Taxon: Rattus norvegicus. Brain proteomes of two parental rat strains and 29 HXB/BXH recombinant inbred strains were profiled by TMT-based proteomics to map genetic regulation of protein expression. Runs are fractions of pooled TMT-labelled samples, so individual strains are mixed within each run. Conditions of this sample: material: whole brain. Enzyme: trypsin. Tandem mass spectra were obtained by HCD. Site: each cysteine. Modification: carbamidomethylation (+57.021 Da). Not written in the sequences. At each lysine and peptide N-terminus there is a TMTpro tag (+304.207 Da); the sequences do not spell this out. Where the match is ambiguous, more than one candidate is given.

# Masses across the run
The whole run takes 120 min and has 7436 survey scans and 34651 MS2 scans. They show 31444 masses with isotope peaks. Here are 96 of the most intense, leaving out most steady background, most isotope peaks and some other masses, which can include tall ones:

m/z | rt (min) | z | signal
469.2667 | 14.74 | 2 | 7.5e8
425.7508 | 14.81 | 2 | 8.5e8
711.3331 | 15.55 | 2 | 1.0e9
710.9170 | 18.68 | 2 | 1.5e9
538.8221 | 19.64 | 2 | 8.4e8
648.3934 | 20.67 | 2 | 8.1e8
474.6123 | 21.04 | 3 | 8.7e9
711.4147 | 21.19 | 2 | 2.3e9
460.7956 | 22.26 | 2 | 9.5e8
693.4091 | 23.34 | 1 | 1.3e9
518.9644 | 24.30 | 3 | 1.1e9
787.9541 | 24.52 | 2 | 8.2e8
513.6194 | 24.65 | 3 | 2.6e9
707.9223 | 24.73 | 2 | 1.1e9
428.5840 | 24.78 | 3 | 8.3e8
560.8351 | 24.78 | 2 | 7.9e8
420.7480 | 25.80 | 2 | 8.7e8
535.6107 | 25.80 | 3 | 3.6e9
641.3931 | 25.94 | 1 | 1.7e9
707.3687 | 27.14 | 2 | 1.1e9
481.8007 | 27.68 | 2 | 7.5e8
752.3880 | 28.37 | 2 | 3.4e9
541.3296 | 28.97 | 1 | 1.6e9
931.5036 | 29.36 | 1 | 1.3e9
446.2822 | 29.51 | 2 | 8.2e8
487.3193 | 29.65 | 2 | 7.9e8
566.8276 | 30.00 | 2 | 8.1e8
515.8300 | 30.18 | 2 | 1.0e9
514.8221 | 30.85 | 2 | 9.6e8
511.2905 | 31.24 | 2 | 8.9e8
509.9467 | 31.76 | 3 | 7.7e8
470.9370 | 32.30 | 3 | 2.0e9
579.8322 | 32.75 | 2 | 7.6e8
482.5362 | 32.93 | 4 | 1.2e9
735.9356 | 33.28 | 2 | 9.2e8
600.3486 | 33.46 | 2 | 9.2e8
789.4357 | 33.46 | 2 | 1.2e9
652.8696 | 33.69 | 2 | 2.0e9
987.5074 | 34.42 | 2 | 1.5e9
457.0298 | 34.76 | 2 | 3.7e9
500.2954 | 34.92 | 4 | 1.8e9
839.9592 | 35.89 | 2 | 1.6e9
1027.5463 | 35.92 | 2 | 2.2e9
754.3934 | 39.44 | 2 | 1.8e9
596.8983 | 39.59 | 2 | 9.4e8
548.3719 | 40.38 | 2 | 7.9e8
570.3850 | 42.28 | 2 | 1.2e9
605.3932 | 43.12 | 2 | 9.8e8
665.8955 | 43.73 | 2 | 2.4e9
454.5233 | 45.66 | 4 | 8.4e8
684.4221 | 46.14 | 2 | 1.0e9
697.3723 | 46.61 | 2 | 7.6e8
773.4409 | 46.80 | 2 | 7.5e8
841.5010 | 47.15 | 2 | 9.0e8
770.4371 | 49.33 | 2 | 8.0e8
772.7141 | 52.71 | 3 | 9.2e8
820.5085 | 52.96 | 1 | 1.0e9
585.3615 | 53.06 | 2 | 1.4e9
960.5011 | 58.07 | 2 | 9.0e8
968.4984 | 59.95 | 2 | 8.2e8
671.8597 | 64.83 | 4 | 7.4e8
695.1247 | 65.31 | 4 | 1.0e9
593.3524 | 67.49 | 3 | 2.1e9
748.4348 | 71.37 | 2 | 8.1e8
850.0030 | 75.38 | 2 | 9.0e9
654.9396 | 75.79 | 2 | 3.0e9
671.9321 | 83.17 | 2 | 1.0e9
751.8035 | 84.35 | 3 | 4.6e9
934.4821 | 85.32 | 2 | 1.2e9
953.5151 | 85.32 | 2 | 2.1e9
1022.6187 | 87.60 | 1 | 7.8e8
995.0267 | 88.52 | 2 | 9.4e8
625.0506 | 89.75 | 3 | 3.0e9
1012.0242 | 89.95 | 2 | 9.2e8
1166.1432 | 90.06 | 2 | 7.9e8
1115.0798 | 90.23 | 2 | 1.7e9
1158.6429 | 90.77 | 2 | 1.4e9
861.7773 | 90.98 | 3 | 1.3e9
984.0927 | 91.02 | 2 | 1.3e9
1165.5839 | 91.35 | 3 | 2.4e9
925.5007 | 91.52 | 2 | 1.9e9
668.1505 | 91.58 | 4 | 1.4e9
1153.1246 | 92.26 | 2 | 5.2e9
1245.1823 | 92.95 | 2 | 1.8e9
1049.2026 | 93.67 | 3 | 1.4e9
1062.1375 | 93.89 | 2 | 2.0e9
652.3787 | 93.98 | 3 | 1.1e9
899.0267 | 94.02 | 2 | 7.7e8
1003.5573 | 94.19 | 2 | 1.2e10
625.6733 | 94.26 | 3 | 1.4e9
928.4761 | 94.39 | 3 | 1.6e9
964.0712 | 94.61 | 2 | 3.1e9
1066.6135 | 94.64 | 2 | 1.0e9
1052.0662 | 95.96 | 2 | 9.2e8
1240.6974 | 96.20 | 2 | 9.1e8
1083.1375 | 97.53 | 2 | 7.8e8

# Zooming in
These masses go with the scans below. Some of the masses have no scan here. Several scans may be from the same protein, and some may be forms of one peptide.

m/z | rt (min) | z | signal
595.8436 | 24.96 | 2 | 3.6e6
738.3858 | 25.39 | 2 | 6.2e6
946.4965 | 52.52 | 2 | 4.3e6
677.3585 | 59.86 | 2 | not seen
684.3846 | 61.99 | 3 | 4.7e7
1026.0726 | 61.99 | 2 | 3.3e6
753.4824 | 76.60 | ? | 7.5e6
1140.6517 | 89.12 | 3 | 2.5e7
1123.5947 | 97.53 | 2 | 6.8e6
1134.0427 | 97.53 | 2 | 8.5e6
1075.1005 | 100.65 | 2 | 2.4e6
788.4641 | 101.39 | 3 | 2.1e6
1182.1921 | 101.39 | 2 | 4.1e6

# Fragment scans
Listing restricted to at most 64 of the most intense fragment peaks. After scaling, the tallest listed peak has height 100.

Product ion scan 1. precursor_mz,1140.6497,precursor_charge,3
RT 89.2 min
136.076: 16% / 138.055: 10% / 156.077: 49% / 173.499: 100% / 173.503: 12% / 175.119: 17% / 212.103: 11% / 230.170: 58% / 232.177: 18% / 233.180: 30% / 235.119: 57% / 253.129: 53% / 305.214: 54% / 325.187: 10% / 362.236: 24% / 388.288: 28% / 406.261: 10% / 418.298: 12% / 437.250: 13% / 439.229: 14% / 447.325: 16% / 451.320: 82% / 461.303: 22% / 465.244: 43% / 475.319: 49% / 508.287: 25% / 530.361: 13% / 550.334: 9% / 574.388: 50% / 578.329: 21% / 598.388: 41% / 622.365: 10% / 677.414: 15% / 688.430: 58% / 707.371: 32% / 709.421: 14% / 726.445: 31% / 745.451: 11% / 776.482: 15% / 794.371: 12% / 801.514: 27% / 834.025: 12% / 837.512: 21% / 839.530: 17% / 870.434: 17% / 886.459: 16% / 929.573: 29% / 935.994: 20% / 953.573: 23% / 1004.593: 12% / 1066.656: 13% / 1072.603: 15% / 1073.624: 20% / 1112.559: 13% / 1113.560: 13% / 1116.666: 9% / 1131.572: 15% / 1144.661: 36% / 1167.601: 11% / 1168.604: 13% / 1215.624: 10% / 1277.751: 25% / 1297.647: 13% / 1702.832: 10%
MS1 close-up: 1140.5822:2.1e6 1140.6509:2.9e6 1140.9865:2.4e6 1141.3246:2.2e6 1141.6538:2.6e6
Call: GLVNLQSGAPKPEENPNLNIQFK
Est. probability: 99%
Source protein: AP-3 complex subunit mu-1 (Ap3m1, P53676)
Identified fragments:
305.214 intact tag
325.187 PNL internal
362.236 b1
439.229 NPNL internal
447.325 a2
451.320 y1
475.319 b2
574.388 b3
598.388 y2
688.430 b4
709.421 y3-17
726.445 y3
801.514 b5
837.512 b11^2
839.530 y4
929.573 b6
953.573 y5
1066.656 y6
1073.624 b8
1116.666 a9
1144.661 b9
1277.751 y8

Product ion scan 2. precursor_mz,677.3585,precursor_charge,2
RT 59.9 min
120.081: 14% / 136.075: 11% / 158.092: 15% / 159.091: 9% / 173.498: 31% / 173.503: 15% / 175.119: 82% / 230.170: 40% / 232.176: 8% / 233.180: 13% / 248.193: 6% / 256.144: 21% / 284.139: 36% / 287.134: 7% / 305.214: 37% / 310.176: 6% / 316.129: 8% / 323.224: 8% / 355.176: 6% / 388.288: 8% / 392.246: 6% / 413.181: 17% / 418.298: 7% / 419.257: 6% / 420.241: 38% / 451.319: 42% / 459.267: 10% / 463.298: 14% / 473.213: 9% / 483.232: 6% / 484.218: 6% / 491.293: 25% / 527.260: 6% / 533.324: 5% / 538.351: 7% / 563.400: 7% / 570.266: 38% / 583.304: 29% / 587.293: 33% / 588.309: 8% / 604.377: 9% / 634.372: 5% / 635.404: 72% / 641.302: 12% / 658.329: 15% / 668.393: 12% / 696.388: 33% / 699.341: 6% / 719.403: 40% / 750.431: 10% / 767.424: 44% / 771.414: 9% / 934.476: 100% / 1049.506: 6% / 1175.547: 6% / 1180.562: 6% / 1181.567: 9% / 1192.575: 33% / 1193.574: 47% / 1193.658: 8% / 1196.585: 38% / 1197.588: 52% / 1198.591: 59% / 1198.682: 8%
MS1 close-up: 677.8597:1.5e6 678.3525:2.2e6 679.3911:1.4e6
Call: DYIAPWER
Est. probability: 99%
Source protein: Nonsense-mediated mRNA decay factor SMG9 (Smg9, Q5PQS6)
Identified fragments:
136.075 immonium Y
158.092 y1-17
159.091 immonium W
175.119 y1
287.134 y2-17
305.214 intact tag
355.176 APW internal
392.246 a1
413.181 PWE internal
420.241 b1
473.213 y3-17
484.218 APWE internal
570.266 y4-17
583.304 b2
587.293 y4
641.302 y5-17
658.329 y5
668.393 a3
696.388 b3
767.424 b4
771.414 y6
934.476 y7

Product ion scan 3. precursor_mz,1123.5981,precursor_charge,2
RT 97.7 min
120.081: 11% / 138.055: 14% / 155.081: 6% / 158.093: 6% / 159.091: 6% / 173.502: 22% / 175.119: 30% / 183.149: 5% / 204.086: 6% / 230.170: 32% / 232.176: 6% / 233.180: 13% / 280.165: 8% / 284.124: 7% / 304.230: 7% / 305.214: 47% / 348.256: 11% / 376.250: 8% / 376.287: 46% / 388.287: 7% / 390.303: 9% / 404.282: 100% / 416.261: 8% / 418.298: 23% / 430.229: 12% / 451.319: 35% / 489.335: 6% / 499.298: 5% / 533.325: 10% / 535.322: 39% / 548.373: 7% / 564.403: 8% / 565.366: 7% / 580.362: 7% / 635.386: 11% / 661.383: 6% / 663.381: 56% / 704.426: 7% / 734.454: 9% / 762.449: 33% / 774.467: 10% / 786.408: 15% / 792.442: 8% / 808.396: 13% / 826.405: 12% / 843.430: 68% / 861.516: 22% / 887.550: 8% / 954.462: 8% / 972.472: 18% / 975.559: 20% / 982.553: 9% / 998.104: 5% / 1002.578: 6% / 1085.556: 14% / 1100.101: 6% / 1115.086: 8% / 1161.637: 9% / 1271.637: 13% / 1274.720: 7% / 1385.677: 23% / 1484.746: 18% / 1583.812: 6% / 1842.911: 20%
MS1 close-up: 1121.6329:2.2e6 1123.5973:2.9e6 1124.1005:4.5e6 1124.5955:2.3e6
Call: VMQVVNWLEGPGSEQLR
Est. probability: 99%
Source protein: SEC14 domain and spectrin repeat-containing protein 1 (Sestd1, B5DFL9)
Identified fragments:
155.081 GP internal
158.093 y1-17
159.091 immonium W
175.119 y1
284.124 EGP internal
305.214 intact tag
376.287 a1
404.282 b1
416.261 y3
535.322 b2
635.386 a3
663.381 b3
734.454 a4
762.449 b4
786.408 y7
826.405 y8-17
843.430 y8
861.516 b5
954.462 y9-18
972.472 y9
975.559 b6
1085.556 y10
1115.086 parent-17^2
1161.637 b7
1271.637 y11
1274.720 b8
1385.677 y12
1484.746 y13
1583.812 y14
1842.911 y16

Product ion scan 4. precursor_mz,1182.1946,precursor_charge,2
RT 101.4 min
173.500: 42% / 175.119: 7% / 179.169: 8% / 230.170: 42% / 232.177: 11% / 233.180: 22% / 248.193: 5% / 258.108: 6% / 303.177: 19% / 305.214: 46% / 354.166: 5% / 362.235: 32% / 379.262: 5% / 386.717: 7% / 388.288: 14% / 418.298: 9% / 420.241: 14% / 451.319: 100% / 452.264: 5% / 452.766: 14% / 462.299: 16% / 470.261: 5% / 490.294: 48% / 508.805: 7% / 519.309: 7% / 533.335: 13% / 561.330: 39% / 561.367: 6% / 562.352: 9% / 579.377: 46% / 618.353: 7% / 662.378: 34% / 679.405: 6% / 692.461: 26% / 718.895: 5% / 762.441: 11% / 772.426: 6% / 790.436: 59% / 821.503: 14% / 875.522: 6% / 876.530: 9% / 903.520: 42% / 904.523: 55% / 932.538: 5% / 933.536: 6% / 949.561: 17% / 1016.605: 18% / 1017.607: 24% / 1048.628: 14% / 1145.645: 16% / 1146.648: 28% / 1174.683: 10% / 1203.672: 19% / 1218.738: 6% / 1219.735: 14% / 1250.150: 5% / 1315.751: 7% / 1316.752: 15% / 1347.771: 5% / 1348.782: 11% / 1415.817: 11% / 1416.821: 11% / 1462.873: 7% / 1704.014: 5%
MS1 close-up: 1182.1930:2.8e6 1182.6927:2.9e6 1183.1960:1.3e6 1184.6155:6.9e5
Call: GQATQLLEGLVQELQK
Est. probability: 99%
Source protein: Signal transducer and activator of transcription (Stat5a, A0A8I6AWF7)
Identified fragments:
258.108 QE internal
305.214 intact tag
362.235 b1
451.319 y1
462.299 a2
470.261 LVQE internal
490.294 b2
533.335 a3
561.330 b3
561.367 y2-18
562.352 y2-17
579.377 y2
662.378 b4
692.461 y3
762.441 a5
772.426 b5-18
790.436 b5
821.503 y4
875.522 a6
903.520 b6
932.538 y5-17
949.561 y5
1016.605 b7
1048.628 y6
1145.645 b8
1218.738 y8
1315.751 b10
1347.771 y9

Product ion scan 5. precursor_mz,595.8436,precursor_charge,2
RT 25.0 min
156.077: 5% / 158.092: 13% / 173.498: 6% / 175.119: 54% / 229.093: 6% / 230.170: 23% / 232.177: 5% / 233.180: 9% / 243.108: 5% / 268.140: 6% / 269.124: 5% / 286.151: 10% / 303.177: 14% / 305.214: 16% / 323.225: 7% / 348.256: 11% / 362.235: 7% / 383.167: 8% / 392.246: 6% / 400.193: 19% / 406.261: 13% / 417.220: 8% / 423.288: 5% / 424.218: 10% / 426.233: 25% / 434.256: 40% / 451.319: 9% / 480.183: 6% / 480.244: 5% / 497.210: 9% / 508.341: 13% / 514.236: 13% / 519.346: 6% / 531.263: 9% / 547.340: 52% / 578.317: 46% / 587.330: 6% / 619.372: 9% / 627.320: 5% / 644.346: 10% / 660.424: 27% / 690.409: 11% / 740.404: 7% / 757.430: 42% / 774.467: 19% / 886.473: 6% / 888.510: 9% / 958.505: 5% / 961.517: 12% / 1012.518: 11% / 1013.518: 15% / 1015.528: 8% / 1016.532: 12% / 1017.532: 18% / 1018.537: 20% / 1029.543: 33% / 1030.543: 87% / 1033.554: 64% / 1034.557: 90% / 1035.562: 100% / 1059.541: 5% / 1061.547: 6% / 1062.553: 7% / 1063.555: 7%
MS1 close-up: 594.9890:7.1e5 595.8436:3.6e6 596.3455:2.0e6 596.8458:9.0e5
Call: ELLNNQR
Est. probability: 99%
Source protein: SH3 and PX domain-containing protein 2B (Sh3pxd2b, M0RCP2)
Identified fragments:
158.092 y1-17
175.119 y1
286.151 y2-17
303.177 y2
305.214 intact tag
400.193 y3-17
406.261 a1
417.220 y3
434.256 b1
514.236 y4-17
519.346 a2
531.263 y4
547.340 b2
587.330 parent-17^2
627.320 y5-17
644.346 y5
660.424 b3
740.404 y6-17
757.430 y6
774.467 b4
888.510 b5

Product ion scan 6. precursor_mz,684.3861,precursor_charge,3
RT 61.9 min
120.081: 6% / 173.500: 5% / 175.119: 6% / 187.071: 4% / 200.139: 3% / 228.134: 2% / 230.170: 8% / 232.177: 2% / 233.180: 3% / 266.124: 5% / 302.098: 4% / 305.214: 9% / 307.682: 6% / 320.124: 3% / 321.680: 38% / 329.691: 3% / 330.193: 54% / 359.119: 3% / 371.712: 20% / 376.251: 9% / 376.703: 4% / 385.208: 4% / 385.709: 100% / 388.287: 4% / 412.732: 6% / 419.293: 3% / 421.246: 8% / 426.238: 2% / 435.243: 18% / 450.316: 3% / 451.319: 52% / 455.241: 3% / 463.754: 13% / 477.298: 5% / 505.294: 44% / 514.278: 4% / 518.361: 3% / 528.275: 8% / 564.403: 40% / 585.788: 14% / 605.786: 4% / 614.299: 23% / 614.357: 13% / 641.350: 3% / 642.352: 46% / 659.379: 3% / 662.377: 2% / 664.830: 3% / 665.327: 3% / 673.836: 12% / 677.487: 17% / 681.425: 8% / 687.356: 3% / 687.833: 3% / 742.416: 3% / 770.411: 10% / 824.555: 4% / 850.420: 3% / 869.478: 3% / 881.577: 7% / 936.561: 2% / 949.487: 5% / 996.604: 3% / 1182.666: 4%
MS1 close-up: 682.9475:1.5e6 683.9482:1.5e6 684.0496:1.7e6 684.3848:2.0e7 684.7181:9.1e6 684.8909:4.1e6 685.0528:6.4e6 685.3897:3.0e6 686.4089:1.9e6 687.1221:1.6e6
Call: AEHQVGEDGFLLK
Est. probability: 99%
Source protein: Signal transducer and activator of transcription (Stat5a, A0A8I6AWF7)
Identified fragments:
120.081 immonium F
187.071 GE internal
200.139 QV-28 internal
228.134 QV internal
266.124 HQ internal
302.098 GED internal
305.214 intact tag
320.124 DGF internal
321.680 b3^2
359.119 GEDG internal
376.251 b1
376.703 b4-18^2
385.709 b4^2
426.238 b5-18^2
435.243 b5^2
451.319 y1
455.241 b6-17^2
463.754 b6^2
477.298 a2
505.294 b2
528.275 b7^2
564.403 y2
585.788 b8^2
605.786 b9-17^2
614.299 b9^2
614.357 a3
642.352 b3
677.487 y3
687.833 b10^2
742.416 a4
770.411 b4
824.555 y4
869.478 b5
881.577 y5
996.604 y6
1182.666 y8

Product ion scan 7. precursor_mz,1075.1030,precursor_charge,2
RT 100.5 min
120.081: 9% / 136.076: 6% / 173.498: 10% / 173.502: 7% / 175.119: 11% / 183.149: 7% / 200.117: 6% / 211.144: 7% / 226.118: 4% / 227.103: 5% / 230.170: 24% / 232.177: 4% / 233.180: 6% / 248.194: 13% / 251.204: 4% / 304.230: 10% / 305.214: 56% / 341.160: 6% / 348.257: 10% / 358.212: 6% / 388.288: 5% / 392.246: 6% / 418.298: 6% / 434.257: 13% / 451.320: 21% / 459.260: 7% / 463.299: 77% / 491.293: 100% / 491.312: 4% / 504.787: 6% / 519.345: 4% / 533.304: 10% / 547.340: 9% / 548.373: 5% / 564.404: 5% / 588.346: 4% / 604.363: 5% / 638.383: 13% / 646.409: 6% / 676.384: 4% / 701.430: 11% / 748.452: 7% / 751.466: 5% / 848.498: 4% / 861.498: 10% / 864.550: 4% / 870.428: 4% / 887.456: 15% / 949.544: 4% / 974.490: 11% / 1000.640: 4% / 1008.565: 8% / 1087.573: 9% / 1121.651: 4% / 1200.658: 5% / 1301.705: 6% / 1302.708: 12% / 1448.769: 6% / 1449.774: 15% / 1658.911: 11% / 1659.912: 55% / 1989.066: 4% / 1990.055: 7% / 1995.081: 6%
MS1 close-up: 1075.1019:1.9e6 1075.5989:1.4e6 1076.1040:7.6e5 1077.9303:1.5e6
Call: WPIFTLLSPQETGSIR
Est. probability: 99%
Source protein: RCC1 and BTB domain-containing protein 1 (Rcbtb1, A6KHE8)
Identified fragments:
120.081 immonium F
175.119 y1
183.149 PI-28 internal
211.144 PI internal
226.118 PQ internal
305.214 intact tag
358.212 y3-17
459.260 PIFT internal
463.299 a1
491.293 b1
533.304 y5
588.346 b2
701.430 b3
848.498 b4
870.428 y8-17
887.456 y8
949.544 b5
974.490 y9
1087.573 y10
1200.658 y11
1301.705 y12
1448.769 y13
1658.911 y15

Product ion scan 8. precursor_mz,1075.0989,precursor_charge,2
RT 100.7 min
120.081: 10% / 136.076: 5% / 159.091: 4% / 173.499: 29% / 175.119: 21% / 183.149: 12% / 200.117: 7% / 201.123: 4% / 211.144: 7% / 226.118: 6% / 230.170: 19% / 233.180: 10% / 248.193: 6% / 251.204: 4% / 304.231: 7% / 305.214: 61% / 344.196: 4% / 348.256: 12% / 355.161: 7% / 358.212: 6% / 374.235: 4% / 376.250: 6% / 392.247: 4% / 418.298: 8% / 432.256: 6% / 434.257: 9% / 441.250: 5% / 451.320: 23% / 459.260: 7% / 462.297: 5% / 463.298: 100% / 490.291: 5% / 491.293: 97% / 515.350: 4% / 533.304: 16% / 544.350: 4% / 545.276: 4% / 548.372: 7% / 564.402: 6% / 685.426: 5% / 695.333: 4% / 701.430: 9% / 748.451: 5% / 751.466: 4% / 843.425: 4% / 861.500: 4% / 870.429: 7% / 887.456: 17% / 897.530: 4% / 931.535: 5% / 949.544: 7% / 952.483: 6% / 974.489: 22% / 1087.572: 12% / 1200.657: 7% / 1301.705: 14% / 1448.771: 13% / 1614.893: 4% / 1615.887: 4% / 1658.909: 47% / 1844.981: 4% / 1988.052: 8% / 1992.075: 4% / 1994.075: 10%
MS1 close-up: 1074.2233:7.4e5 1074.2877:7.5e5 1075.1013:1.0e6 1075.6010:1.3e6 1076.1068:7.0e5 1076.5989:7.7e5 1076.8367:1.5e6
The same precursor as scan 7 and at about the same time. Recurring here: that scan's y5, y8, y9, y10, y11, y12, y13 and y15.
Call: WPIFTLLSPQETGSIR
Est. probability: 99%
Source protein: RCC1 and BTB domain-containing protein 1 (Rcbtb1, A6KHE8)
Identified fragments:
120.081 immonium F
159.091 immonium W
175.119 y1
183.149 PI-28 internal
201.123 LS internal
211.144 PI internal
226.118 PQ internal
305.214 intact tag
355.161 PQE internal
358.212 y3-17
432.256 y4
459.260 PIFT internal
463.298 a1
491.293 b1
533.304 y5
685.426 PIFTLL internal
701.430 b3
870.429 y8-17
887.456 y8
931.535 b5-18
949.544 b5
974.489 y9
1087.572 y10
1200.657 y11
1301.705 y12
1448.771 y13
1658.909 y15
1844.981 b14-17

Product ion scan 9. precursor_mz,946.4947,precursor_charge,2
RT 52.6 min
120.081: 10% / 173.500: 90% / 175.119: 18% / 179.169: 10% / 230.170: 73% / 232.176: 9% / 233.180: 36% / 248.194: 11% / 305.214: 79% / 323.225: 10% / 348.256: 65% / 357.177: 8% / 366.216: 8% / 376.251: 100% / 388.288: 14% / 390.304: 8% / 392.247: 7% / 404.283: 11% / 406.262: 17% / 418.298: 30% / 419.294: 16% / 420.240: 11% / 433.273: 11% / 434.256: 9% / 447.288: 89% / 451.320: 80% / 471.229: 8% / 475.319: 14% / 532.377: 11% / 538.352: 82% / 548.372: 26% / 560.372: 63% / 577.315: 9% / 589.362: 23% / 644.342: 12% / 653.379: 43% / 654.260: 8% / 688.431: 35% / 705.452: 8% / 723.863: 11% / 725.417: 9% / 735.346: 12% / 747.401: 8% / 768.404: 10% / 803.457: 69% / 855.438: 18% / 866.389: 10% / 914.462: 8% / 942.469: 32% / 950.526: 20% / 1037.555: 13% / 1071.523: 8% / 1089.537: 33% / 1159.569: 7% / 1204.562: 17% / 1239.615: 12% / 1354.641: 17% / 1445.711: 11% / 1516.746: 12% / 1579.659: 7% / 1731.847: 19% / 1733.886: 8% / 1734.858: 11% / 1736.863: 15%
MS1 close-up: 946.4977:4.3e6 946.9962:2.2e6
Call: AALQDFSSDDSK
Est. probability: 99%
Source protein: Arf-GAP with coiled-coil, ANK repeat and PH domain-containing protein (Acap2, A0ABK0L432)
Identified fragments:
120.081 immonium F
305.214 intact tag
348.256 a1
357.177 LQD internal
376.251 b1
419.294 a2
447.288 b2
451.320 y1
532.377 a3
538.352 y2
560.372 b3
653.379 y3
688.431 b4
768.404 y4
803.457 b5
855.438 y5
942.469 y6
950.526 b6
1037.555 b7
1071.523 y7-18
1089.537 y7
1204.562 y8
1239.615 b9
1354.641 b10
1445.711 y10
1516.746 y11

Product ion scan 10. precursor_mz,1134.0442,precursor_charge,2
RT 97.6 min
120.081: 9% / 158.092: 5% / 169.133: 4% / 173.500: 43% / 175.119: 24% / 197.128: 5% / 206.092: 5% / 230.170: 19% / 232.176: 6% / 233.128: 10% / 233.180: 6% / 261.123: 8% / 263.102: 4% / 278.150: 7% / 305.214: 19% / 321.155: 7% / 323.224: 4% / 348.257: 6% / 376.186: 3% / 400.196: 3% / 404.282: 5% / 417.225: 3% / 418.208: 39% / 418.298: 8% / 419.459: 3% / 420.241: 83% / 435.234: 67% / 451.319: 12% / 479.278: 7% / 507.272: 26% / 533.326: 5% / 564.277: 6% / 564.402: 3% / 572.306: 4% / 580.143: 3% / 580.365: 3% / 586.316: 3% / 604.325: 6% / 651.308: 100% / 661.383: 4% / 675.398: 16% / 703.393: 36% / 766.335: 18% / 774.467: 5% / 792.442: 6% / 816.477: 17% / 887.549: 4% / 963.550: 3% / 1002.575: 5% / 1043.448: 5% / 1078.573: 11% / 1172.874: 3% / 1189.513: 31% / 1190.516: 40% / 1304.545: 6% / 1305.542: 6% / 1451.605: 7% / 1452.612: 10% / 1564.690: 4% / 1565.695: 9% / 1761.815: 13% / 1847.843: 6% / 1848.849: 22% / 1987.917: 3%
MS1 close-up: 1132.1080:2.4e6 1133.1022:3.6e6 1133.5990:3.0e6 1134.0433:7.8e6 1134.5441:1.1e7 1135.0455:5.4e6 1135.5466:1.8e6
Call: DSPVLFDFFEDSEPYR
Est. probability: 99%
Source protein: Histidine-rich glycoprotein (Hrgl1, A6JS41)
Identified fragments:
120.081 immonium F
158.092 y1-17
169.133 PV-28 internal
175.119 y1
197.128 PV internal
233.128 PY-28 internal
261.123 PY internal
263.102 FD internal
305.214 intact tag
321.155 y2-17
376.186 LFD internal
417.225 y3-18
418.208 y3-17
420.241 b1
435.234 y3
479.278 a2
507.272 b2
564.277 y4
572.306 PVLFD internal
586.316 b3-18
604.325 b3
651.308 y5
675.398 a4
703.393 b4
766.335 y6
816.477 b5
963.550 b6
1078.573 b7
1189.513 y9
1190.516 y9+i
1304.545 y10
1305.542 y10+i
1451.605 y11
1452.612 y11+i
1564.690 y12
1847.843 y15

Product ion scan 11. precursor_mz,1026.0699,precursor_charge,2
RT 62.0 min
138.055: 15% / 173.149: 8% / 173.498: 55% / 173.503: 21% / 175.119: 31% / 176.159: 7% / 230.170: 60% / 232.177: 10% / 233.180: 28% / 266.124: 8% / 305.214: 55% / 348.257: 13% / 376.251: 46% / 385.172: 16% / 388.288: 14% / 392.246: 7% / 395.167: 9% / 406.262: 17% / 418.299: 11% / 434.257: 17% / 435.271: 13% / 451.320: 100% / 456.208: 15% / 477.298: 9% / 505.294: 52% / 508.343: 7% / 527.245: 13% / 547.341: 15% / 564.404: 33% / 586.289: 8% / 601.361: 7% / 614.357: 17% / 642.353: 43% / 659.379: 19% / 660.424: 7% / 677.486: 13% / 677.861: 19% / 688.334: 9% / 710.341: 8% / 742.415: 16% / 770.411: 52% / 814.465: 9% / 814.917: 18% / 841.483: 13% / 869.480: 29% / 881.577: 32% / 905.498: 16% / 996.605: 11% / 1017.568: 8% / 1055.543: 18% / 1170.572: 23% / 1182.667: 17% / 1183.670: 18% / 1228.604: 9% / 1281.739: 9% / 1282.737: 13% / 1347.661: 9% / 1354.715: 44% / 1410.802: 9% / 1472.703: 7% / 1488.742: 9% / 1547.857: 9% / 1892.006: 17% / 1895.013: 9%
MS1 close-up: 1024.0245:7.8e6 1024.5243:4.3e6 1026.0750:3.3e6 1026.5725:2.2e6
Same neutral mass as scan 6, at another charge and at about the same time. Shared peaks include that scan's b4, b5, y1, y2, y3, y5, y6 and y8.
Call: AEHQVGEDGFLLK
Est. probability: 99%
Source protein: Signal transducer and activator of transcription (Stat5a, A0A8I6AWF7)
Identified fragments:
266.124 HQ internal
305.214 intact tag
348.257 a1
376.251 b1
395.167 EHQ internal
451.320 y1
477.298 a2
505.294 b2
564.404 y2
614.357 a3
642.353 b3
677.486 y3
742.415 a4
770.411 b4
841.483 a5
869.480 b5
881.577 y5
996.605 y6
1017.568 parent-17^2
1055.543 b7
1170.572 b8
1182.667 y8
1183.670 y8+i
1281.739 y9
1282.737 y9+i

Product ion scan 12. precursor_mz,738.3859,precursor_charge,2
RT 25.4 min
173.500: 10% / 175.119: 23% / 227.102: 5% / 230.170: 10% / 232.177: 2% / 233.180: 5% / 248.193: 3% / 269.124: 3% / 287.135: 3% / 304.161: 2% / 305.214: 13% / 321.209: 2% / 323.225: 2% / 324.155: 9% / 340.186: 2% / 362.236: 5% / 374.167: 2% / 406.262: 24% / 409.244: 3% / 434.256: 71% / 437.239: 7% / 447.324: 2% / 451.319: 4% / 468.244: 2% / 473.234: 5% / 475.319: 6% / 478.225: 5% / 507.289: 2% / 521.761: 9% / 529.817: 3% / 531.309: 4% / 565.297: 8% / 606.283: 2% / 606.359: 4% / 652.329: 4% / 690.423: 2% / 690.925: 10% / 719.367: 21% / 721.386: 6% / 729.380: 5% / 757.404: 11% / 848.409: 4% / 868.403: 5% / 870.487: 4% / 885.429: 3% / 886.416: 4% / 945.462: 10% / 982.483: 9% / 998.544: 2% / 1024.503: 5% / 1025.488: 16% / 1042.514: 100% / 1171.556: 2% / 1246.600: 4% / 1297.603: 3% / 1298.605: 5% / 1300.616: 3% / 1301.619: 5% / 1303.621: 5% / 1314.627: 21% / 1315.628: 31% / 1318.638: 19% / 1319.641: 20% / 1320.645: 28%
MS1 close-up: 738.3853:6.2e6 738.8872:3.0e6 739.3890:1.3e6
Call: EPPELQSSER
Est. probability: 99%
Source protein: RCG36756 (rCG_36756, A6JRY4)
Identified fragments:
175.119 y1
227.102 PE internal
287.135 y2-17
304.161 y2
305.214 intact tag
324.155 PPE internal
340.186 PEL internal
374.167 y3-17
406.262 a1
434.256 b1
437.239 PPEL internal
468.244 PELQ internal
473.234 y8^2
478.225 y4
521.761 y9^2
531.309 b2
565.297 PPELQ internal
606.283 y5
652.329 PPELQS internal
719.367 y6
729.380 parent-18^2
757.404 b4
848.409 y7
870.487 b5
945.462 y8
998.544 b6
1024.503 y9-18
1025.488 y9-17
1042.514 y9

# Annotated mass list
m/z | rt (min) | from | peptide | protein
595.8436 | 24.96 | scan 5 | ELLNNQR | Sh3pxd2b
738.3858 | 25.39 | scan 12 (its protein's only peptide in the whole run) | EPPELQSSER | RCG36756 (A6JRY4) (rests on one peptide)
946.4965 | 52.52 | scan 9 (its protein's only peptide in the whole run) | AALQDFSSDDSK | Acap2 (rests on one peptide)
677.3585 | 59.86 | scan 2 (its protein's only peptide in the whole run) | DYIAPWER | Smg9 (rests on one peptide)
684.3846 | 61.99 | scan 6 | AEHQVGEDGFLLK | Stat5a
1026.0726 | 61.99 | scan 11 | AEHQVGEDGFLLK | Stat5a
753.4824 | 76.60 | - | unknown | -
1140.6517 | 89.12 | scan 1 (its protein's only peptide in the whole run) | GLVNLQSGAPKPEENPNLNIQFK | Ap3m1 (rests on one peptide)
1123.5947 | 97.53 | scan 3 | VMQVVNWLEGPGSEQLR | Sestd1
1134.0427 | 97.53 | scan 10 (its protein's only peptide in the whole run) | DSPVLFDFFEDSEPYR | Hrgl1 (rests on one peptide)
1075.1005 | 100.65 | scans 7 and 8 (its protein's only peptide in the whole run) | WPIFTLLSPQETGSIR | Rcbtb1 (rests on one peptide)
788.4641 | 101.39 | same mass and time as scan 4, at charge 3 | GQATQLLEGLVQELQK | Stat5a
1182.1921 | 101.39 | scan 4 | GQATQLLEGLVQELQK | Stat5a

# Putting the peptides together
- Scans 4, 6 and 11: 2 peptides of Signal transducer and activator of transcription (Stat5a, A0A8I6AWF7). These scans cover residues 55-70 and 72-84 of its 791 residues.